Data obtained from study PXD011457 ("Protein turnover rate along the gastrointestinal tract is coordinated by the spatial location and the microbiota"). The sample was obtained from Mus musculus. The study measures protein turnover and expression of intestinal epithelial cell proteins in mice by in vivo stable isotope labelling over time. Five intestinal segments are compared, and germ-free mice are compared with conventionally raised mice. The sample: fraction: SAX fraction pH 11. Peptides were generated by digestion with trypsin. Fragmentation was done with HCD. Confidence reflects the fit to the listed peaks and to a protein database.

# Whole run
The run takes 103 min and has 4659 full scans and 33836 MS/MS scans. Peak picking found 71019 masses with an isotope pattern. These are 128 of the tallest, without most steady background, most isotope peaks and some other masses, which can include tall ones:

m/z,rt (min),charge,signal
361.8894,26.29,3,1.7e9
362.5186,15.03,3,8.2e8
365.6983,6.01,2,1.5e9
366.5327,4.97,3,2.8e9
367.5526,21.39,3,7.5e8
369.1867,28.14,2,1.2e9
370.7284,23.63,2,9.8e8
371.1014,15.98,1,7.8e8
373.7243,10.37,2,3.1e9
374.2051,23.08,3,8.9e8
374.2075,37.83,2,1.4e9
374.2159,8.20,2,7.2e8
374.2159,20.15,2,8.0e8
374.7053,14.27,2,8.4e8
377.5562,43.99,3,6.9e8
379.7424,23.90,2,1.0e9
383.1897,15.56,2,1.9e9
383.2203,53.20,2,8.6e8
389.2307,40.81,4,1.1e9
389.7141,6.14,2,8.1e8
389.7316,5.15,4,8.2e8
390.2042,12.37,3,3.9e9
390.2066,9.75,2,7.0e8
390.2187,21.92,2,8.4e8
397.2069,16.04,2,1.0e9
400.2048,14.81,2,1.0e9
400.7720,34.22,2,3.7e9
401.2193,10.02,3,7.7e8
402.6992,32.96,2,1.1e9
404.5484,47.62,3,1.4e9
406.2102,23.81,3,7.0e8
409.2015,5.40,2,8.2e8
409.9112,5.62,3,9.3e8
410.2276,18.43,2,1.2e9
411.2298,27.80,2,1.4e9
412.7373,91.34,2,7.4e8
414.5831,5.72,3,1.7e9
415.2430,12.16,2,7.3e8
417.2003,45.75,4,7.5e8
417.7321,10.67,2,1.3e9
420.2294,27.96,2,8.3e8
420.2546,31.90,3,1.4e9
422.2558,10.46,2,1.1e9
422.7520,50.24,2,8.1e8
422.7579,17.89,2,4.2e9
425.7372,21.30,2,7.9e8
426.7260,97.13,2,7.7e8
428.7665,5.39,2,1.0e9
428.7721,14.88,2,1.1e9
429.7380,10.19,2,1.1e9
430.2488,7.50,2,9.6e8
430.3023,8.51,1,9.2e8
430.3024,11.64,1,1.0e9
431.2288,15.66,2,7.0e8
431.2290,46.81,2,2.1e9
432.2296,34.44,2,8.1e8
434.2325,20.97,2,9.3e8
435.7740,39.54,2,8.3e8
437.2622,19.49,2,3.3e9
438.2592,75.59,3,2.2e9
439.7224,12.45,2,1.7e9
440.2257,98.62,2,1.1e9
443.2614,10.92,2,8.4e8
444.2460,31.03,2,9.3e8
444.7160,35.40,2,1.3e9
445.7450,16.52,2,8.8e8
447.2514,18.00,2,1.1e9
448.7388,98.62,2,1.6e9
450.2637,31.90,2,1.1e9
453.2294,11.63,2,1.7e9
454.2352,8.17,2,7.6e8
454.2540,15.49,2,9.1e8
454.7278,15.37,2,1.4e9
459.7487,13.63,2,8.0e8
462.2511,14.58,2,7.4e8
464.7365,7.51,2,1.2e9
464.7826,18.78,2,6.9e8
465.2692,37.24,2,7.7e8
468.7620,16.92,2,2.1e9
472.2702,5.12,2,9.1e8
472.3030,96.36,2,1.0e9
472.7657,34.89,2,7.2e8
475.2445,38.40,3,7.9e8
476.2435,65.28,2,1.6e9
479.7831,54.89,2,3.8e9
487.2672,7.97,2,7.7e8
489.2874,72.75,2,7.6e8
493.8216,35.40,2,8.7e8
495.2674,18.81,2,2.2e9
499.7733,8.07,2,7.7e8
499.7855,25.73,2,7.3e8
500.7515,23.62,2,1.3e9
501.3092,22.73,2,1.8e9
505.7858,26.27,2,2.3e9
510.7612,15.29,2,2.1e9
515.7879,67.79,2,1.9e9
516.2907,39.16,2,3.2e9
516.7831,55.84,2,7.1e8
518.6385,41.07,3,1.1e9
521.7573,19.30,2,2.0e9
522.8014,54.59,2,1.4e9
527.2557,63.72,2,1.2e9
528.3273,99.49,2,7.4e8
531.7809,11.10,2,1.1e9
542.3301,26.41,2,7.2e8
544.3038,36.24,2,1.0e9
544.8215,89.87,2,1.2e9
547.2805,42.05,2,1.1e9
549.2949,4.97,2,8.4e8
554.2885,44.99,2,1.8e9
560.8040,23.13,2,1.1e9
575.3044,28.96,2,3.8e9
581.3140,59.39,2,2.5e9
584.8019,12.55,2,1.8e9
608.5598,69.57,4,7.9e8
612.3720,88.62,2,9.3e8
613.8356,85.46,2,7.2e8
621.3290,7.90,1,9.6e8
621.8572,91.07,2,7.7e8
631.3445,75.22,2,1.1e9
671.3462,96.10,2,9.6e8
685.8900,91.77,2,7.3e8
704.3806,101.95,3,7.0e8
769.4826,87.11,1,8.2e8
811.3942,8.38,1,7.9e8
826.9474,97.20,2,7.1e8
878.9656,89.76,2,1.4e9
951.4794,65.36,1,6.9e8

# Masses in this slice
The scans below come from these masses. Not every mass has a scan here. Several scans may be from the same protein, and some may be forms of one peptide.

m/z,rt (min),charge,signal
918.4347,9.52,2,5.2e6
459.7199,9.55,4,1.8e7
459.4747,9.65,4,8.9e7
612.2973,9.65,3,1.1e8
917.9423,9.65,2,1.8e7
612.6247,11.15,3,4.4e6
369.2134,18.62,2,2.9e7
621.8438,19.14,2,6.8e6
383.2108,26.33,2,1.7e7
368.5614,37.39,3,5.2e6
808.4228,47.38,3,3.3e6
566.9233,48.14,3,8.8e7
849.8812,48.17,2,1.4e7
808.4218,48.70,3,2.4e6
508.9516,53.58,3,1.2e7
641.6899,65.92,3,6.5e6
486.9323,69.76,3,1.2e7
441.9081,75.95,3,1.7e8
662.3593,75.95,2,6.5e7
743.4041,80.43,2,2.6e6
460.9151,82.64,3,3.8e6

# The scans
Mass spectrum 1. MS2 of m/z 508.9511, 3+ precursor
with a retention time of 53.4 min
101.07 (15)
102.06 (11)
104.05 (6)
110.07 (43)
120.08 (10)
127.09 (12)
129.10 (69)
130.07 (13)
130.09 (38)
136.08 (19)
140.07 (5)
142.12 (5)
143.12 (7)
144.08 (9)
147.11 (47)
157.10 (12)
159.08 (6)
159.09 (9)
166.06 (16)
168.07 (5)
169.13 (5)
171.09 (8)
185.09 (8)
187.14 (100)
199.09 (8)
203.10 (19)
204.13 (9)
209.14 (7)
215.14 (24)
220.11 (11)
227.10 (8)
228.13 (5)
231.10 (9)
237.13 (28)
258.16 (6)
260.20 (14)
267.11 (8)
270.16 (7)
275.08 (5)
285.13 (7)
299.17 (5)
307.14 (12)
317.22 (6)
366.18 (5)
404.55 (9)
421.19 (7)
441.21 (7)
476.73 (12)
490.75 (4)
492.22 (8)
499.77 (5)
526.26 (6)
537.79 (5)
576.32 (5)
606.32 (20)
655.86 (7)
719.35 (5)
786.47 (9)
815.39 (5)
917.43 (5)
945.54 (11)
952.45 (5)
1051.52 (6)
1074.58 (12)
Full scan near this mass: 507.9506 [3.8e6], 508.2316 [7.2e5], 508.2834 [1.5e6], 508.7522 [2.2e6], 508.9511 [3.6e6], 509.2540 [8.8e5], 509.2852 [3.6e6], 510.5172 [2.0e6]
Peak assignments: a2 187.14; y1-H2O 129.10; y1 147.11; imm. H 110.07; y1-NH3 130.09; b2 215.14; y10²⁺ 606.32; y2 260.20; y9 1074.58; y8 945.54; imm. E 102.06; y10³⁺ 404.55; y11²⁺ 655.86; VHE internal 366.18; y9²⁺ 537.79
Putative peptide: TIVHESERLEALK
Confidence in the match: 0.99
Protein: COP9 signalosome complex subunit 4 (Cops4, O88544)

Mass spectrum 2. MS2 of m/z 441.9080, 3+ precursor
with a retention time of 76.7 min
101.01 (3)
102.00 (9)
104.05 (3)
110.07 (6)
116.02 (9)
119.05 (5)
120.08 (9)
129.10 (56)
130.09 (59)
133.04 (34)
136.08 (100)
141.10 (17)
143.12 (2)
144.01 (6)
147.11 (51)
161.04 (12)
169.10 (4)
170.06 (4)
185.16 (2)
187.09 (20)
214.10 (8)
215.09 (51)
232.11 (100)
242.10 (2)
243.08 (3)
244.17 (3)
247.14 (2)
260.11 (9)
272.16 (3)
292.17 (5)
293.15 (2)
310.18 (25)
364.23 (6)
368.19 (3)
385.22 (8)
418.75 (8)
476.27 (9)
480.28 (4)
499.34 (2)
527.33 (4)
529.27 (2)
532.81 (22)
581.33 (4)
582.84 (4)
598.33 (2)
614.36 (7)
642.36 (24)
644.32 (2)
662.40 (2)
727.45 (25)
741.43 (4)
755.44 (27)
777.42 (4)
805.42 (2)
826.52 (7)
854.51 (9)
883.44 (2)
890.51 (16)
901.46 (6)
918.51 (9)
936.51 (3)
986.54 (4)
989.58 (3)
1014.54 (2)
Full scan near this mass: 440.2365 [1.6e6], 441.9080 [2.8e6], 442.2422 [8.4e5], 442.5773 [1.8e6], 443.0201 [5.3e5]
Peak assignments: imm. Y 136.08; a2 232.11; y1-NH3 130.09; y1-H2O 129.10; y1 147.11; a1 133.04; y2 310.18; y9²⁺ 532.81; y8²⁺ 476.27; b2 260.11; IDR internal 385.22; y7²⁺ 418.75; b8 901.46; y2-H2O 292.17; y4 480.28; a9 986.54; y5 581.33; TGL internal 272.16; b9 1014.54; b8-H2O 883.44; y2-NH3 293.15; b2-H2O 242.10; b5 644.32
Putative peptide: C[Carbamidomethyl]VIDRVTGLYK
Confidence in the match: 0.99
Protein: Calcium-activated chloride channel regulator 1 (Clca1, Q9D7Z6)

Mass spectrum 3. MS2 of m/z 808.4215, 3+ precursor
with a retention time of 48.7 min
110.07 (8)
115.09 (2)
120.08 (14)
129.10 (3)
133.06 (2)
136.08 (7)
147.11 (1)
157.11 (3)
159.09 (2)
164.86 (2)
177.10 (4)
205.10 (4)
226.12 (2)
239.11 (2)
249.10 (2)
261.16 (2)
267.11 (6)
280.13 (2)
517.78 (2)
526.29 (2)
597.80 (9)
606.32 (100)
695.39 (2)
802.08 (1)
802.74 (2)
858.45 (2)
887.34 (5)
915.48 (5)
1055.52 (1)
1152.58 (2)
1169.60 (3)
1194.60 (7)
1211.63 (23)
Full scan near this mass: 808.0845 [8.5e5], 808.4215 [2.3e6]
Peak assignments: none made
Putative peptide: no peptide assigned

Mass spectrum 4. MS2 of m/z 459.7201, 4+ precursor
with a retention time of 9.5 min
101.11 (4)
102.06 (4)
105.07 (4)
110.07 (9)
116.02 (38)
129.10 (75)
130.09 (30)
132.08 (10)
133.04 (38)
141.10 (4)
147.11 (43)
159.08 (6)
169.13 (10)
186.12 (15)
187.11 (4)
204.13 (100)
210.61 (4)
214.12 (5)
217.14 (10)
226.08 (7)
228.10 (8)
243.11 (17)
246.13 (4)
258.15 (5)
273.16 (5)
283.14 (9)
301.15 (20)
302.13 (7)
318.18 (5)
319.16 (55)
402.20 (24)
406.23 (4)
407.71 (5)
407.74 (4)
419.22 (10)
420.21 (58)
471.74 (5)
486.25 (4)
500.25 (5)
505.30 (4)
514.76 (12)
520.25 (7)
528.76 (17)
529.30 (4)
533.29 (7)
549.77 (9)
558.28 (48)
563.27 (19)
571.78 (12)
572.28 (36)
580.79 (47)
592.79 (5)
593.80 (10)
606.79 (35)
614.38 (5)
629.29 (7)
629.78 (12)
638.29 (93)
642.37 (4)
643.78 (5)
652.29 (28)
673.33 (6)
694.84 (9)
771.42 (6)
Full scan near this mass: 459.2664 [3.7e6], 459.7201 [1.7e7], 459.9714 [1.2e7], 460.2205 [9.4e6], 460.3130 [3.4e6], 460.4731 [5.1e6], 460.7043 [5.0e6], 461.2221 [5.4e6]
Peak assignments: y2 204.13; y1-H2O 129.10; y4 420.21; y3 319.16; y1 147.11; imm. C(cam) 133.04; b10²⁺ 572.28; y1-NH3 130.09; b11²⁺ 652.29; y4-H2O 402.20; y3-H2O 301.15; b10-H2O²⁺ 563.27; b9²⁺ 528.76; b2 243.11; y2-H2O 186.12; y5 533.29; b2-NH3 226.08; b9-NH3²⁺ 520.25; y3-NH3 302.13; y5-H2O²⁺ 258.15; b8²⁺ 500.25; b6²⁺ 407.71; b7²⁺ 471.74; b11-NH3²⁺ 643.78; y2-NH3 187.11; y4²⁺ 210.61; imm. K 101.11
Putative peptide: NQVRRC[Carbamidomethyl]QGGSC[Carbamidomethyl]ITN[Deamidated]GK
Confidence in the match: 0.99
Protein: Calcium-activated chloride channel regulator 1 (Clca1, Q9D7Z6)

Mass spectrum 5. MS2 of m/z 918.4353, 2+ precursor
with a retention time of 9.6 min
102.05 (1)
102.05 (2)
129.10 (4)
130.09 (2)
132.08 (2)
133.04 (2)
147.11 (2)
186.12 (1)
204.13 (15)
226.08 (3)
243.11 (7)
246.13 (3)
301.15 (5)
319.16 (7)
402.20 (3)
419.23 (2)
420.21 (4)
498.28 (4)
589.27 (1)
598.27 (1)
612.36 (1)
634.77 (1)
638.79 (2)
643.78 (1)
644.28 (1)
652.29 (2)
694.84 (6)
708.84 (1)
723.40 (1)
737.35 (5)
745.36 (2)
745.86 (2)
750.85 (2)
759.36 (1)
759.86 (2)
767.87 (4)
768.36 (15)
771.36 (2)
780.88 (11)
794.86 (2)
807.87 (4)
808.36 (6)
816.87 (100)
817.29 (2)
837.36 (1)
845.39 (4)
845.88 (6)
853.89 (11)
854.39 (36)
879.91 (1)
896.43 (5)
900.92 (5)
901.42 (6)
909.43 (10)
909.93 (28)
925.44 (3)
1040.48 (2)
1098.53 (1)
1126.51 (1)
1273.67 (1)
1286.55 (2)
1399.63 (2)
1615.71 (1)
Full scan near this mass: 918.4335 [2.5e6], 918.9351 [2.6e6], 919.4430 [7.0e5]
Same neutral mass as scan 4, at another charge and at about the same time. Recurring here: scan 4's b2, b11²⁺, y1, y2, y3 and y4.
Peak assignments: b14²⁺ 816.87; precursor-NH3²⁺ 909.93; y2 204.13; precursor-H2O²⁺ 909.43; b2 243.11; y3 319.16; b14-NH3²⁺ 808.36; y3-H2O 301.15; y1-H2O 129.10; b14-H2O²⁺ 807.87; y4 420.21; b4 498.28; b15²⁺ 845.39; b2-NH3 226.08; y4-H2O 402.20; b7-NH3 925.44; b13-NH3²⁺ 750.85; imm. C(cam) 133.04; b11²⁺ 652.29; y1 147.11; y1-NH3 130.09; b12-NH3 1399.63; b13²⁺+i 759.86; b11-NH3 1286.55; b14-NH3 1615.71; b11-NH3²⁺+i 644.28; b11-NH3²⁺ 643.78; y2-H2O 186.12; b12²⁺ 708.84; b10-NH3 1126.51; b13²⁺ 759.36
Putative peptide: NQVRRC[Carbamidomethyl]QGGSC[Carbamidomethyl]ITN[Deamidated]GK
Confidence in the match: 0.99
Protein: Calcium-activated chloride channel regulator 1 (Clca1, Q9D7Z6)

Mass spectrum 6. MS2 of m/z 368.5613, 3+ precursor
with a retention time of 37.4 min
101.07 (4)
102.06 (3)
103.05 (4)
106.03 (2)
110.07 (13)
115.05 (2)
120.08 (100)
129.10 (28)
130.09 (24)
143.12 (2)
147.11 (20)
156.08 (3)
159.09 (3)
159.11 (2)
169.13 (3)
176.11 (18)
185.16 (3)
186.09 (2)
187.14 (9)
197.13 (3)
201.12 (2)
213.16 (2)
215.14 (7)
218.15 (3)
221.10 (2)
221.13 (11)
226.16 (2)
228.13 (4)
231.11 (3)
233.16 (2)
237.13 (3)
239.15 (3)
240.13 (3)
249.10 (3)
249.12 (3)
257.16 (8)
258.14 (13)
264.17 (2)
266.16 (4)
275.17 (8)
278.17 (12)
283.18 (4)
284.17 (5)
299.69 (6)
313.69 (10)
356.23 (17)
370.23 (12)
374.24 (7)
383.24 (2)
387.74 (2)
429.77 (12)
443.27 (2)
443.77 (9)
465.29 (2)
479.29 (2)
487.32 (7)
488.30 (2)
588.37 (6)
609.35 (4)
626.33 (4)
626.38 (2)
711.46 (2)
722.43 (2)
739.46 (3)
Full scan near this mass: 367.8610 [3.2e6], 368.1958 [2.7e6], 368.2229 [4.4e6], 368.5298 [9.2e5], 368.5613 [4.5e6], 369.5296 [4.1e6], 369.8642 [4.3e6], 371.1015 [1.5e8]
Peak assignments: imm. F 120.08; y1-H2O 129.10; y1-NH3 130.09; y1 147.11; b6²⁺ 370.23; b4²⁺ 278.17; b5²⁺ 313.69; b7²⁺ 443.77; y5²⁺ 275.17; b5-NH3 609.35; b6 739.46; y2 218.15; imm. E 102.06; y2-NH3 201.12; b6-NH3 722.43; b5 626.38; a6 711.46; b8²⁺ 479.29
Putative peptide: RRIEAIFAK
Confidence in the match: 0.99
Protein: Calmodulin-regulated spectrin-associated protein 3 (Camsap3, Q80VC9)

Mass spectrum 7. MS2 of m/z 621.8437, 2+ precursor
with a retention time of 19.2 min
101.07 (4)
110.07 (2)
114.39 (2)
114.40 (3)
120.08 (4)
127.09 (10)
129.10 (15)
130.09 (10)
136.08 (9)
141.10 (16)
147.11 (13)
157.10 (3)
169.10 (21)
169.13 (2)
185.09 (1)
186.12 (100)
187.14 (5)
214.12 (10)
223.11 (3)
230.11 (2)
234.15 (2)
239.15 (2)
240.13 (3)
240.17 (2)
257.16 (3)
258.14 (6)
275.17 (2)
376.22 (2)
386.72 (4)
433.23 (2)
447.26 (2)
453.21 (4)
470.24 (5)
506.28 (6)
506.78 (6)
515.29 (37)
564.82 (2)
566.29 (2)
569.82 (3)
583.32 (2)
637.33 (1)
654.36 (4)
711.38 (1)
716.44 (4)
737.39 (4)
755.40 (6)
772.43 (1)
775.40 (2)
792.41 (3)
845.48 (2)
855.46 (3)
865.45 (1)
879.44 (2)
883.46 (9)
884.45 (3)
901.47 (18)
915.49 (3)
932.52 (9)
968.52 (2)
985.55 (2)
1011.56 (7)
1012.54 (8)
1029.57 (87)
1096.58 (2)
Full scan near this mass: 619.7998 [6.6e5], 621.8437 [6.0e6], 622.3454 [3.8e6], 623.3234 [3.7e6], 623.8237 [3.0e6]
Peak assignments: a2 186.12; y9 1029.57; y9²⁺ 515.29; y1-H2O 129.10; y1 147.11; b2 214.12; y1-NH3 130.09; y8 932.52; y9-NH3 1012.54; y9-H2O 1011.56; y9-NH3²⁺ 506.78; y2-NH3 258.14; y9-H2O²⁺ 506.28; PSER internal 470.24; PSERIA internal 654.36; y6 716.44; imm. Q 101.07; y2-H2O 257.16; y8-NH3 915.49; PS-CO internal 157.10; y7 845.48; y3 376.22; y2 275.17; PSERI internal 583.32; b9 968.52; TQ internal 230.11; y4 447.26; y10²⁺ 564.82; b10 1096.58; PS internal 185.09
Putative peptide: NVPSERIATQK
Confidence in the match: 0.99
Protein: Poly(A) RNA polymerase, mitochondrial (Mtpap, Q9D0D3)

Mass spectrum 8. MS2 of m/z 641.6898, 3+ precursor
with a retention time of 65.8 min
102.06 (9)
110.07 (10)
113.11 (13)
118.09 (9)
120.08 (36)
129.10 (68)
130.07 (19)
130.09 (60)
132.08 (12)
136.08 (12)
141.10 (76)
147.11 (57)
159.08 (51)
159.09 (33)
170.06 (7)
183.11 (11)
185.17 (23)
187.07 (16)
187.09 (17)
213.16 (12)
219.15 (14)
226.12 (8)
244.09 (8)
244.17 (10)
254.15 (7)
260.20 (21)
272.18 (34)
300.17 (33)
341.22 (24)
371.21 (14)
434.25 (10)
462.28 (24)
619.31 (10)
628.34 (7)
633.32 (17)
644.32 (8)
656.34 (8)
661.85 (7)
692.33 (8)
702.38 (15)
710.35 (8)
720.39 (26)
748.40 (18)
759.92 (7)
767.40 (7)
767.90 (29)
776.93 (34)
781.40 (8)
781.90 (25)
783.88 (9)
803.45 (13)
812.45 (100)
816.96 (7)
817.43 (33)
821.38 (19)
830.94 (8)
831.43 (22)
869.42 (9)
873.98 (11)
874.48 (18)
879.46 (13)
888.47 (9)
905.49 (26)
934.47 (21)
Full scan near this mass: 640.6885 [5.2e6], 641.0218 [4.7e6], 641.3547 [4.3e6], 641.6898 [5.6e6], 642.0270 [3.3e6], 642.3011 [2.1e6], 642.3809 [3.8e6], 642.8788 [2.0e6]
Peak assignments: y16²⁺ 812.45; y1-H2O 129.10; y1-NH3 130.09; y1 147.11; a2 272.18; y15²⁺ 776.93; imm. W 159.09; b2 300.17; y17²⁺ 905.49; y14²⁺ 720.39; y3 341.22; y8²⁺ 462.28; b3 371.21; y16-H2O²⁺ 803.45; y2 244.17
Putative peptide: IWALGGVTSDRQRAAPPK
Confidence in the match: 0.90
Protein: Calcium-activated chloride channel regulator 1 (Clca1, Q9D7Z6)
Another precursor seems to contribute: DAGNFDQNKLEEEMRK (3+, m/z 641.97): b2 187.07; b3 244.09; y3 434.25; y6 821.38; y7 934.47

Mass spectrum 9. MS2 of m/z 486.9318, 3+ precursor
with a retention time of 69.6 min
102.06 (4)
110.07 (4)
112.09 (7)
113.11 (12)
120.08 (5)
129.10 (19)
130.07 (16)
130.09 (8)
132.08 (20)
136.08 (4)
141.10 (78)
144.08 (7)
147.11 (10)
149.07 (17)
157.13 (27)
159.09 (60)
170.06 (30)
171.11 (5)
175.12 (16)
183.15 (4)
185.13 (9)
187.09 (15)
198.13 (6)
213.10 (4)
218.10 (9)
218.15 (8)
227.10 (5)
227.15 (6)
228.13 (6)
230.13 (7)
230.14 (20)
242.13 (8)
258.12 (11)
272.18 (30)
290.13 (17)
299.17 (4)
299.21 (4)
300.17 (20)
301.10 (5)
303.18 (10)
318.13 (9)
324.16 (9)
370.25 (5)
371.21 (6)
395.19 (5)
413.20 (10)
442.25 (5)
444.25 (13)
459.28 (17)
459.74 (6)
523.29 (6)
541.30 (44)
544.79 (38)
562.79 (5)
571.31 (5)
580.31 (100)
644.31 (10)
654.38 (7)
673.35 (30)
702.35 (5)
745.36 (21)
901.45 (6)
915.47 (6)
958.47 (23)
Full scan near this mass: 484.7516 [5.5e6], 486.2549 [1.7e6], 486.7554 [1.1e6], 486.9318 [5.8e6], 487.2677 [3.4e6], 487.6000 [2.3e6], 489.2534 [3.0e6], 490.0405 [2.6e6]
Against scan 8, this peptide measures about 464.27 Da lighter. The peaks in common include that scan's b2 and b3. Shifted by that mass, divided by the ion's charge: that scan's y8²⁺ to 230.14 (y3²⁺ here), y15²⁺ to 544.79 (y10²⁺ here), y16²⁺ to 580.31 (y11²⁺ here), y17²⁺ to 673.35 (y12²⁺ here).
Peak assignments: y11²⁺ 580.31; imm. W 159.09; y10²⁺ 544.79; y12²⁺ 673.35; a2 272.18; AL-CO internal 157.13; y9-NH3 958.47; y6-NH3 745.36; b2 300.17; y3²⁺ 230.14; y3 459.28; y1 175.12; WA internal 258.12; y5-NH3 644.31; y2 303.18; AL internal 185.13; WA-CO internal 230.13; imm. R-NH3 112.09; b3 371.21; y8-NH3 901.45; y8²⁺ 459.74; LGG internal 228.13; y3-NH3 442.25; y11-H2O²⁺ 571.31; LG internal 171.11; ALGG internal 299.17
Putative peptide: IWALGGVTSDRQR
Confidence in the match: 0.99
Protein: Calcium-activated chloride channel regulator 1 (Clca1, Q9D7Z6)

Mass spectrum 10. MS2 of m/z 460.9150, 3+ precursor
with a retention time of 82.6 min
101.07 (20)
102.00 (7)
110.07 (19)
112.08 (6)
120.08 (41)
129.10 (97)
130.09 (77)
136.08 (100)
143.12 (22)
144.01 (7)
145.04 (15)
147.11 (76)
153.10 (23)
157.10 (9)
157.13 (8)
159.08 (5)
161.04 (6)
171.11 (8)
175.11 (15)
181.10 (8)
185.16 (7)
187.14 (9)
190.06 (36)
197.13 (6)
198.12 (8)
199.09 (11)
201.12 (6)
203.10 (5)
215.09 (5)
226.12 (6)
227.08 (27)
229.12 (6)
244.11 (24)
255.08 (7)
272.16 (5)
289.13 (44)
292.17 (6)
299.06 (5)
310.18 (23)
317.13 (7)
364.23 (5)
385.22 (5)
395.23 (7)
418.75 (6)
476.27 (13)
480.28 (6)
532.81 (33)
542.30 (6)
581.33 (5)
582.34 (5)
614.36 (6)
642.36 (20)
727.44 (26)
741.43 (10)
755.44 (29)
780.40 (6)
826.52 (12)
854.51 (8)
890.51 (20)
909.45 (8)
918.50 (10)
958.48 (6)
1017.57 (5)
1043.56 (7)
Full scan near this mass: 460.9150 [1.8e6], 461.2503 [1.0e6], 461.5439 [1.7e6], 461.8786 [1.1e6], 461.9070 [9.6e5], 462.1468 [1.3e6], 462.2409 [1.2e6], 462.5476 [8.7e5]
Relative to scan 2, this peptide measures about 57.02 Da heavier. The peaks in common include scan 2's y1, y2, y4, y5, y7²⁺, y8²⁺ and y9²⁺. Moved by the same mass: scan 2's b2 to 317.13, b8 to 958.48.
Peak assignments: imm. Y 136.08; y1-H2O 129.10; y1-NH3 130.09; y1 147.11; a2 289.13; a1 190.06; y9²⁺ 532.81; y2 310.18; GL-CO internal 143.12; y8²⁺ 476.27; GL internal 171.11; b2 317.13; VT internal 201.12; y7²⁺ 418.75; b8 958.48; y2-H2O 292.17; y4 480.28; ID internal 229.12; y10²⁺ 582.34; y5 581.33; TG internal 159.08; IDR internal 385.22; TGL internal 272.16
Putative peptide: [Carbamidomethyl]-C[Carbamidomethyl]VIDRVTGLYK
Confidence in the match: 0.70
Protein: Calcium-activated chloride channel regulator 1 (Clca1, Q9D7Z6), if the peptide is right

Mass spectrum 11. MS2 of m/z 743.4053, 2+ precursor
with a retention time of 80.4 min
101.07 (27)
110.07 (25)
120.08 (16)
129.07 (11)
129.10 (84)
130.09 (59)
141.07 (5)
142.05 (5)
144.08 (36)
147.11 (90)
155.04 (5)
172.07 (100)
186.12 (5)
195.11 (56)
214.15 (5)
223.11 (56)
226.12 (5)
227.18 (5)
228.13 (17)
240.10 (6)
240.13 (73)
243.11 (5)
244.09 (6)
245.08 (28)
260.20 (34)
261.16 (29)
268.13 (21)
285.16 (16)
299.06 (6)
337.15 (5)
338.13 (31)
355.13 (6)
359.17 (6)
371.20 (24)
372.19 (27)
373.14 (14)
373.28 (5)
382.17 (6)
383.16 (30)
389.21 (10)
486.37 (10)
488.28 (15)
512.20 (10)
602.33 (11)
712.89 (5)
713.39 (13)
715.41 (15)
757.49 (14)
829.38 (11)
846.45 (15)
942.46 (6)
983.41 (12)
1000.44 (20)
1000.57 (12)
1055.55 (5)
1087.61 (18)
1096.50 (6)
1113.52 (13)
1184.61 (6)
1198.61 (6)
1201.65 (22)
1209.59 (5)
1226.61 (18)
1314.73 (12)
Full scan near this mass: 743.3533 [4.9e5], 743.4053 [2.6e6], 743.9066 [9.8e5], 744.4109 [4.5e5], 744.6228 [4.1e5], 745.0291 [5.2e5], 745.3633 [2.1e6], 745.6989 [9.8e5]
Peak assignments: b1 172.07; y1 147.11; y1-H2O 129.10; y1-NH3 130.09; a1 144.08; y2 260.20; imm. Q 101.07; LNSG internal 372.19; a3 371.20; y11 1201.65; b2-NH3 268.13; b9 1000.44; b11 1226.61; y10 1087.61; LN internal 228.13; b2 285.16; y6 757.49; b10 1113.52; y9 1000.57; y12 1314.73; b9-NH3 983.41; GA internal 129.07; y4 486.37; b10-NH3 1096.50; b3-NH3 382.17; a11 1198.61; y11-NH3 1184.61; GAD internal 244.09; LL internal 227.18; b11-NH3 1209.59; y3 373.28
Putative peptide: [Carbamyl]-QLNSGADRDLLIK
Confidence in the match: 0.60
Protein: Calcium-activated chloride channel regulator 1 (Clca1, Q9D7Z6), if the peptide is right

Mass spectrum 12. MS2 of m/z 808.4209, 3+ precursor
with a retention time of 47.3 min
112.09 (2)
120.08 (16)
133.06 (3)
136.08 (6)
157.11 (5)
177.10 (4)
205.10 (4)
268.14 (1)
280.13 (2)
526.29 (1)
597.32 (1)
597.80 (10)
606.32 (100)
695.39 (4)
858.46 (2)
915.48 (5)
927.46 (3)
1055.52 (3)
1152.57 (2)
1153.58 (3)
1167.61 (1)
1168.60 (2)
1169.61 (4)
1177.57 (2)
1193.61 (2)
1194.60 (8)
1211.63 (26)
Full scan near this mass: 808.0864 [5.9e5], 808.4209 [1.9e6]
Peak assignments: none made
Putative peptide: no confident match

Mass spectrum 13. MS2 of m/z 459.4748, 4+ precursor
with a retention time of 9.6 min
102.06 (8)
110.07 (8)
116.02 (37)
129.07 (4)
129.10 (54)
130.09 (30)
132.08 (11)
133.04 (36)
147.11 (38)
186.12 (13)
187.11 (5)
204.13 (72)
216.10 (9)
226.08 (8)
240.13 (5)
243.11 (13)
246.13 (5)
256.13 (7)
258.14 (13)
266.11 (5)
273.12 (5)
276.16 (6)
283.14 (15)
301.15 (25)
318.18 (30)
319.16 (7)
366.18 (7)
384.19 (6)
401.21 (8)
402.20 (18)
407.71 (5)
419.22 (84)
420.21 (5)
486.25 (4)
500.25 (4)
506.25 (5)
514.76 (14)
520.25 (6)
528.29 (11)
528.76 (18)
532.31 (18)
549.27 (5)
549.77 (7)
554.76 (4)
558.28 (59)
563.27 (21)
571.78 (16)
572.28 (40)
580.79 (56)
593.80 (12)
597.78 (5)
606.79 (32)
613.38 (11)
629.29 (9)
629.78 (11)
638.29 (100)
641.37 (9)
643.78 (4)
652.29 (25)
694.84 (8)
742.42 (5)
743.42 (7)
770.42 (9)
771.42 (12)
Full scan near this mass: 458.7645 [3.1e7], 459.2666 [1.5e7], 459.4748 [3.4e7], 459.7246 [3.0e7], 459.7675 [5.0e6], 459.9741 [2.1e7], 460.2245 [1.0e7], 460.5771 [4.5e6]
Relative to scan 4, this peptide measures about 0.98 Da lighter. Recurring here: scan 4's b2, b6²⁺, b8²⁺, b9²⁺, b10²⁺, b11²⁺, y1 and y2. Moved by the same mass: that scan's y3 to 318.18, y4 to 419.22, y5 to 532.31.
Peak assignments: y4 419.22; y2 204.13; y1-H2O 129.10; b10²⁺ 572.28; y1 147.11; imm. C(cam) 133.04; y3 318.18; y1-NH3 130.09; y3-NH3 301.15; b11²⁺ 652.29; b10-H2O²⁺ 563.27; b9²⁺ 528.76; y4-NH3 402.20; y5 532.31; b2 243.11; y2-H2O 186.12; y5-NH3²⁺ 258.14; TN internal 216.10; y4-H2O 401.21; b2-NH3 226.08; b9-NH3²⁺ 520.25; TNG internal 273.12; b6²⁺ 407.71; y2-NH3 187.11; b8²⁺ 500.25; b11-NH3²⁺ 643.78
Putative peptide: NQVRRC[Carbamidomethyl]QGGSC[Carbamidomethyl]ITNGK
Confidence in the match: 0.99
Protein: Calcium-activated chloride channel regulator 1 (Clca1, Q9D7Z6)

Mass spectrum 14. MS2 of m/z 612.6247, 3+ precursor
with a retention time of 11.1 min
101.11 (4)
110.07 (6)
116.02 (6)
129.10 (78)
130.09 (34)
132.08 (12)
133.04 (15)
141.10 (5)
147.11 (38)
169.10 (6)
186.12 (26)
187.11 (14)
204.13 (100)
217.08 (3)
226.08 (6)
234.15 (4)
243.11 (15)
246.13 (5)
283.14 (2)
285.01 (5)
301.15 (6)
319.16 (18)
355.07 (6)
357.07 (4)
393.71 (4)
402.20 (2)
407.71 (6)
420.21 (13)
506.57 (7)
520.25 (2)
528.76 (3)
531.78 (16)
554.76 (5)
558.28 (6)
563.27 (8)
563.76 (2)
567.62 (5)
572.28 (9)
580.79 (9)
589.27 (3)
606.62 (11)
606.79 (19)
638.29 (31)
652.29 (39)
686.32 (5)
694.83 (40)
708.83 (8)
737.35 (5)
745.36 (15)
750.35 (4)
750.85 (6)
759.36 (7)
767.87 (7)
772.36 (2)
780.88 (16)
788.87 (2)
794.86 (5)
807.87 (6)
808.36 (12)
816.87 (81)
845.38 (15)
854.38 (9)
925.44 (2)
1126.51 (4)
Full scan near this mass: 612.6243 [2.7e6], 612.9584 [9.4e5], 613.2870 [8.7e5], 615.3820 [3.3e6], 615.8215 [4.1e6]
Same neutral mass as scan 4, in a different charge state, but 2 min later. Recurring here: scan 4's b6²⁺, b9²⁺, b10²⁺, b11²⁺, y1, y2, y3 and y4.
Peak assignments: y2 204.13; b14²⁺ 816.87; y1-H2O 129.10; b11²⁺ 652.29; y1 147.11; y1-NH3 130.09; y2-H2O 186.12; y3 319.16; b2 243.11; imm. C(cam) 133.04; b15²⁺ 845.38; y2-NH3 187.11; y4 420.21; b14-NH3²⁺ 808.36; precursor-H2O³⁺ 606.62; b10²⁺ 572.28; b10-H2O²⁺ 563.27; b12²⁺ 708.83; b13²⁺ 759.36; b14-H2O²⁺ 807.87; y3-H2O 301.15; b2-NH3 226.08; b13-NH3²⁺ 750.85; b6²⁺ 407.71; b10-NH3 1126.51; imm. K 101.11; b13-H2O²⁺ 750.35; b9²⁺ 528.76; TN[Deamidated] internal 217.08; y4-H2O 402.20; b10-NH3²⁺ 563.76; b9-NH3²⁺ 520.25; b7-NH3 925.44; y14-NH3²⁺ 788.87
Putative peptide: NQVRRC[Carbamidomethyl]QGGSC[Carbamidomethyl]ITN[Deamidated]GK
Confidence in the match: 0.99
Protein: Calcium-activated chloride channel regulator 1 (Clca1, Q9D7Z6)

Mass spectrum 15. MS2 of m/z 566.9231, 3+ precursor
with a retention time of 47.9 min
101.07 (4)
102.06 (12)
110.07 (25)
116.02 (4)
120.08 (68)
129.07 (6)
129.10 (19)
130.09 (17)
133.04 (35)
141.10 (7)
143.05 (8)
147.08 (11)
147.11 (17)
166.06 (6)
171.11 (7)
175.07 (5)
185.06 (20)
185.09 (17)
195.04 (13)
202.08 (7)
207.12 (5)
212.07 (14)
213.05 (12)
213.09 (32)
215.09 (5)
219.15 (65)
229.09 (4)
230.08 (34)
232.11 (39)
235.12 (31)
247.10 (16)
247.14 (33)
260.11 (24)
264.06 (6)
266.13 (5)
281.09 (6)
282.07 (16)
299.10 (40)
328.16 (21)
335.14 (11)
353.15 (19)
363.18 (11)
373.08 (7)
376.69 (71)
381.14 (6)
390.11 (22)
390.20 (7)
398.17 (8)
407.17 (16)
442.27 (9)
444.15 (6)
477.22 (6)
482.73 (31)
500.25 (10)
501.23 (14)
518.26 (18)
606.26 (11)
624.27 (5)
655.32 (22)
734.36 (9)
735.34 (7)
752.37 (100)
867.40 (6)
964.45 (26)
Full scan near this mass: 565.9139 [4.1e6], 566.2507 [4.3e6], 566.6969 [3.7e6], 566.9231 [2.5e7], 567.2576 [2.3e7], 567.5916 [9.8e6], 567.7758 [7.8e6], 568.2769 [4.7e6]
Peak assignments: y6 752.37; y6²⁺ 376.69; imm. F 120.08; VF-CO internal 219.15; C[Carbamidomethyl]V-CO internal 232.11; imm. C(cam) 133.04; b2 230.08; VF internal 247.14; PD internal 213.09; y8²⁺ 482.73; PH internal 235.12; y8 964.45; imm. H 110.07; C[Carbamidomethyl]V internal 260.11; y5 655.32; b3 390.11; y5²⁺ 328.16; y1-H2O 129.10; y4 518.26; y1 147.11; PD-CO internal 185.09; y1-NH3 130.09; C[Carbamidomethyl]VF internal 407.17; b2-H2O 212.07; y4-NH3 501.23; b2-NH3 213.05; imm. E 102.06; PHQ internal 363.18; PHQNE internal 606.26; y4-H2O 500.25; y6-H2O 734.36; a2 202.08; y3 390.20; y12²⁺ 735.34; b3-NH3 373.08; y7 867.40; PHQN internal 477.22; PH-CO internal 207.12; HQ internal 266.13; imm. Q 101.07
Putative peptide: DNC[Carbamidomethyl]VFVPDPHQNEK
Confidence in the match: 0.99
Protein: Calcium-activated chloride channel regulator 1 (Clca1, Q9D7Z6)

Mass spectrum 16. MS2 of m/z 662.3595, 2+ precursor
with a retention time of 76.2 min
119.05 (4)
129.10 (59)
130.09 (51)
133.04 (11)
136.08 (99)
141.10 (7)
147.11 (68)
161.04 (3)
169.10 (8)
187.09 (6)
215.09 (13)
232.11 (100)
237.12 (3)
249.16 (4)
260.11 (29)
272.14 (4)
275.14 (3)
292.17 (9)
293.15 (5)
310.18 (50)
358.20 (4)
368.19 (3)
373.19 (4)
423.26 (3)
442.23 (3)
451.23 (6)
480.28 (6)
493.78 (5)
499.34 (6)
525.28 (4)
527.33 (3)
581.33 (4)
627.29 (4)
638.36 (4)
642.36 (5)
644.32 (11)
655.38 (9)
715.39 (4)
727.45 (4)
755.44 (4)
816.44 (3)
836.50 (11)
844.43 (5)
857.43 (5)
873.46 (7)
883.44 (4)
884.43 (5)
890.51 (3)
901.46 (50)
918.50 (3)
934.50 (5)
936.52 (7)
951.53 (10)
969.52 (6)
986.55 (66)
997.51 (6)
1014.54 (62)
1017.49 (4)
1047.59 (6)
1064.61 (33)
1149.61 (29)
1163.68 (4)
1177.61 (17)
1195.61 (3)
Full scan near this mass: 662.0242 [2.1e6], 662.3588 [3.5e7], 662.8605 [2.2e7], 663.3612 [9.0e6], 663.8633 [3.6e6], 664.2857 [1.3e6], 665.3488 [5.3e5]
Same neutral mass as scan 2, in a different charge state and at about the same time. The peaks in common include that scan's b2, b5, b8, b9, y1, y2, y4 and y5.
Peak assignments: a2 232.11; imm. Y 136.08; y1 147.11; a9 986.55; b9 1014.54; y1-H2O 129.10; y1-NH3 130.09; b8 901.46; y2 310.18; y9 1064.61; a10 1149.61; b2 260.11; b10 1177.61; y7 836.50; b5 644.32; a1 133.04; y8 951.53; y2-H2O 292.17; a8 873.46; y9-NH3 1047.59; b9-NH3 997.51; b8²⁺ 451.23; y4 480.28; b7 844.43; b8-NH3 884.43; y2-NH3 293.15; y8-NH3 934.50; y10 1163.68; b5-NH3 627.29; b3 373.19; y5 581.33; b8-H2O 883.44; DR internal 272.14; a7 816.44; b8-H2O²⁺ 442.23; y3 423.26
Putative peptide: C[Carbamidomethyl]VIDRVTGLYK
Confidence in the match: 0.99
Protein: Calcium-activated chloride channel regulator 1 (Clca1, Q9D7Z6)

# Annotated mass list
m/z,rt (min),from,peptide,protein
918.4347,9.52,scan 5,NQVRRC[Carbamidomethyl]QGGSC[Carbamidomethyl]ITN[Deamidated]GK,Clca1
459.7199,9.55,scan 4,NQVRRC[Carbamidomethyl]QGGSC[Carbamidomethyl]ITN[Deamidated]GK,Clca1
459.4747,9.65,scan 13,NQVRRC[Carbamidomethyl]QGGSC[Carbamidomethyl]ITNGK,Clca1
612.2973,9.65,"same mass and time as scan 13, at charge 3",NQVRRC[Carbamidomethyl]QGGSC[Carbamidomethyl]ITNGK,Clca1
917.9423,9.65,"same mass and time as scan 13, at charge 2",NQVRRC[Carbamidomethyl]QGGSC[Carbamidomethyl]ITNGK,Clca1
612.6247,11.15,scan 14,NQVRRC[Carbamidomethyl]QGGSC[Carbamidomethyl]ITN[Deamidated]GK,Clca1
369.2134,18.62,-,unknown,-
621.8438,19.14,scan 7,NVPSERIATQK,Mtpap
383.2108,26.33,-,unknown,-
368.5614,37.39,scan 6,RRIEAIFAK,Camsap3
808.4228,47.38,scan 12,unknown,-
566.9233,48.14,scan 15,DNC[Carbamidomethyl]VFVPDPHQNEK,Clca1
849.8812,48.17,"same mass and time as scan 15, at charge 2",DNC[Carbamidomethyl]VFVPDPHQNEK,Clca1
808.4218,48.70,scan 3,unknown,-
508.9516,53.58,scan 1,TIVHESERLEALK,Cops4
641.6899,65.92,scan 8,IWALGGVTSDRQRAAPPK,Clca1
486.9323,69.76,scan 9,IWALGGVTSDRQR,Clca1
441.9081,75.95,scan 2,C[Carbamidomethyl]VIDRVTGLYK,Clca1
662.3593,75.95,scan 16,C[Carbamidomethyl]VIDRVTGLYK,Clca1
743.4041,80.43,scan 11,[Carbamyl]-QLNSGADRDLLIK (uncertain),"Clca1, if the peptide is right"
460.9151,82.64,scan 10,[Carbamidomethyl]-C[Carbamidomethyl]VIDRVTGLYK (uncertain),"Clca1, if the peptide is right"

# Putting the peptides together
- Scans 2, 4, 5, 8, 9, 13, 14, 15 and 16: 5 peptides of Calcium-activated chloride channel regulator 1 (Clca1, Q9D7Z6). These scans cover residues 195-235 and 676-693 of its 913 residues. Scans 10 and 11 may belong here too.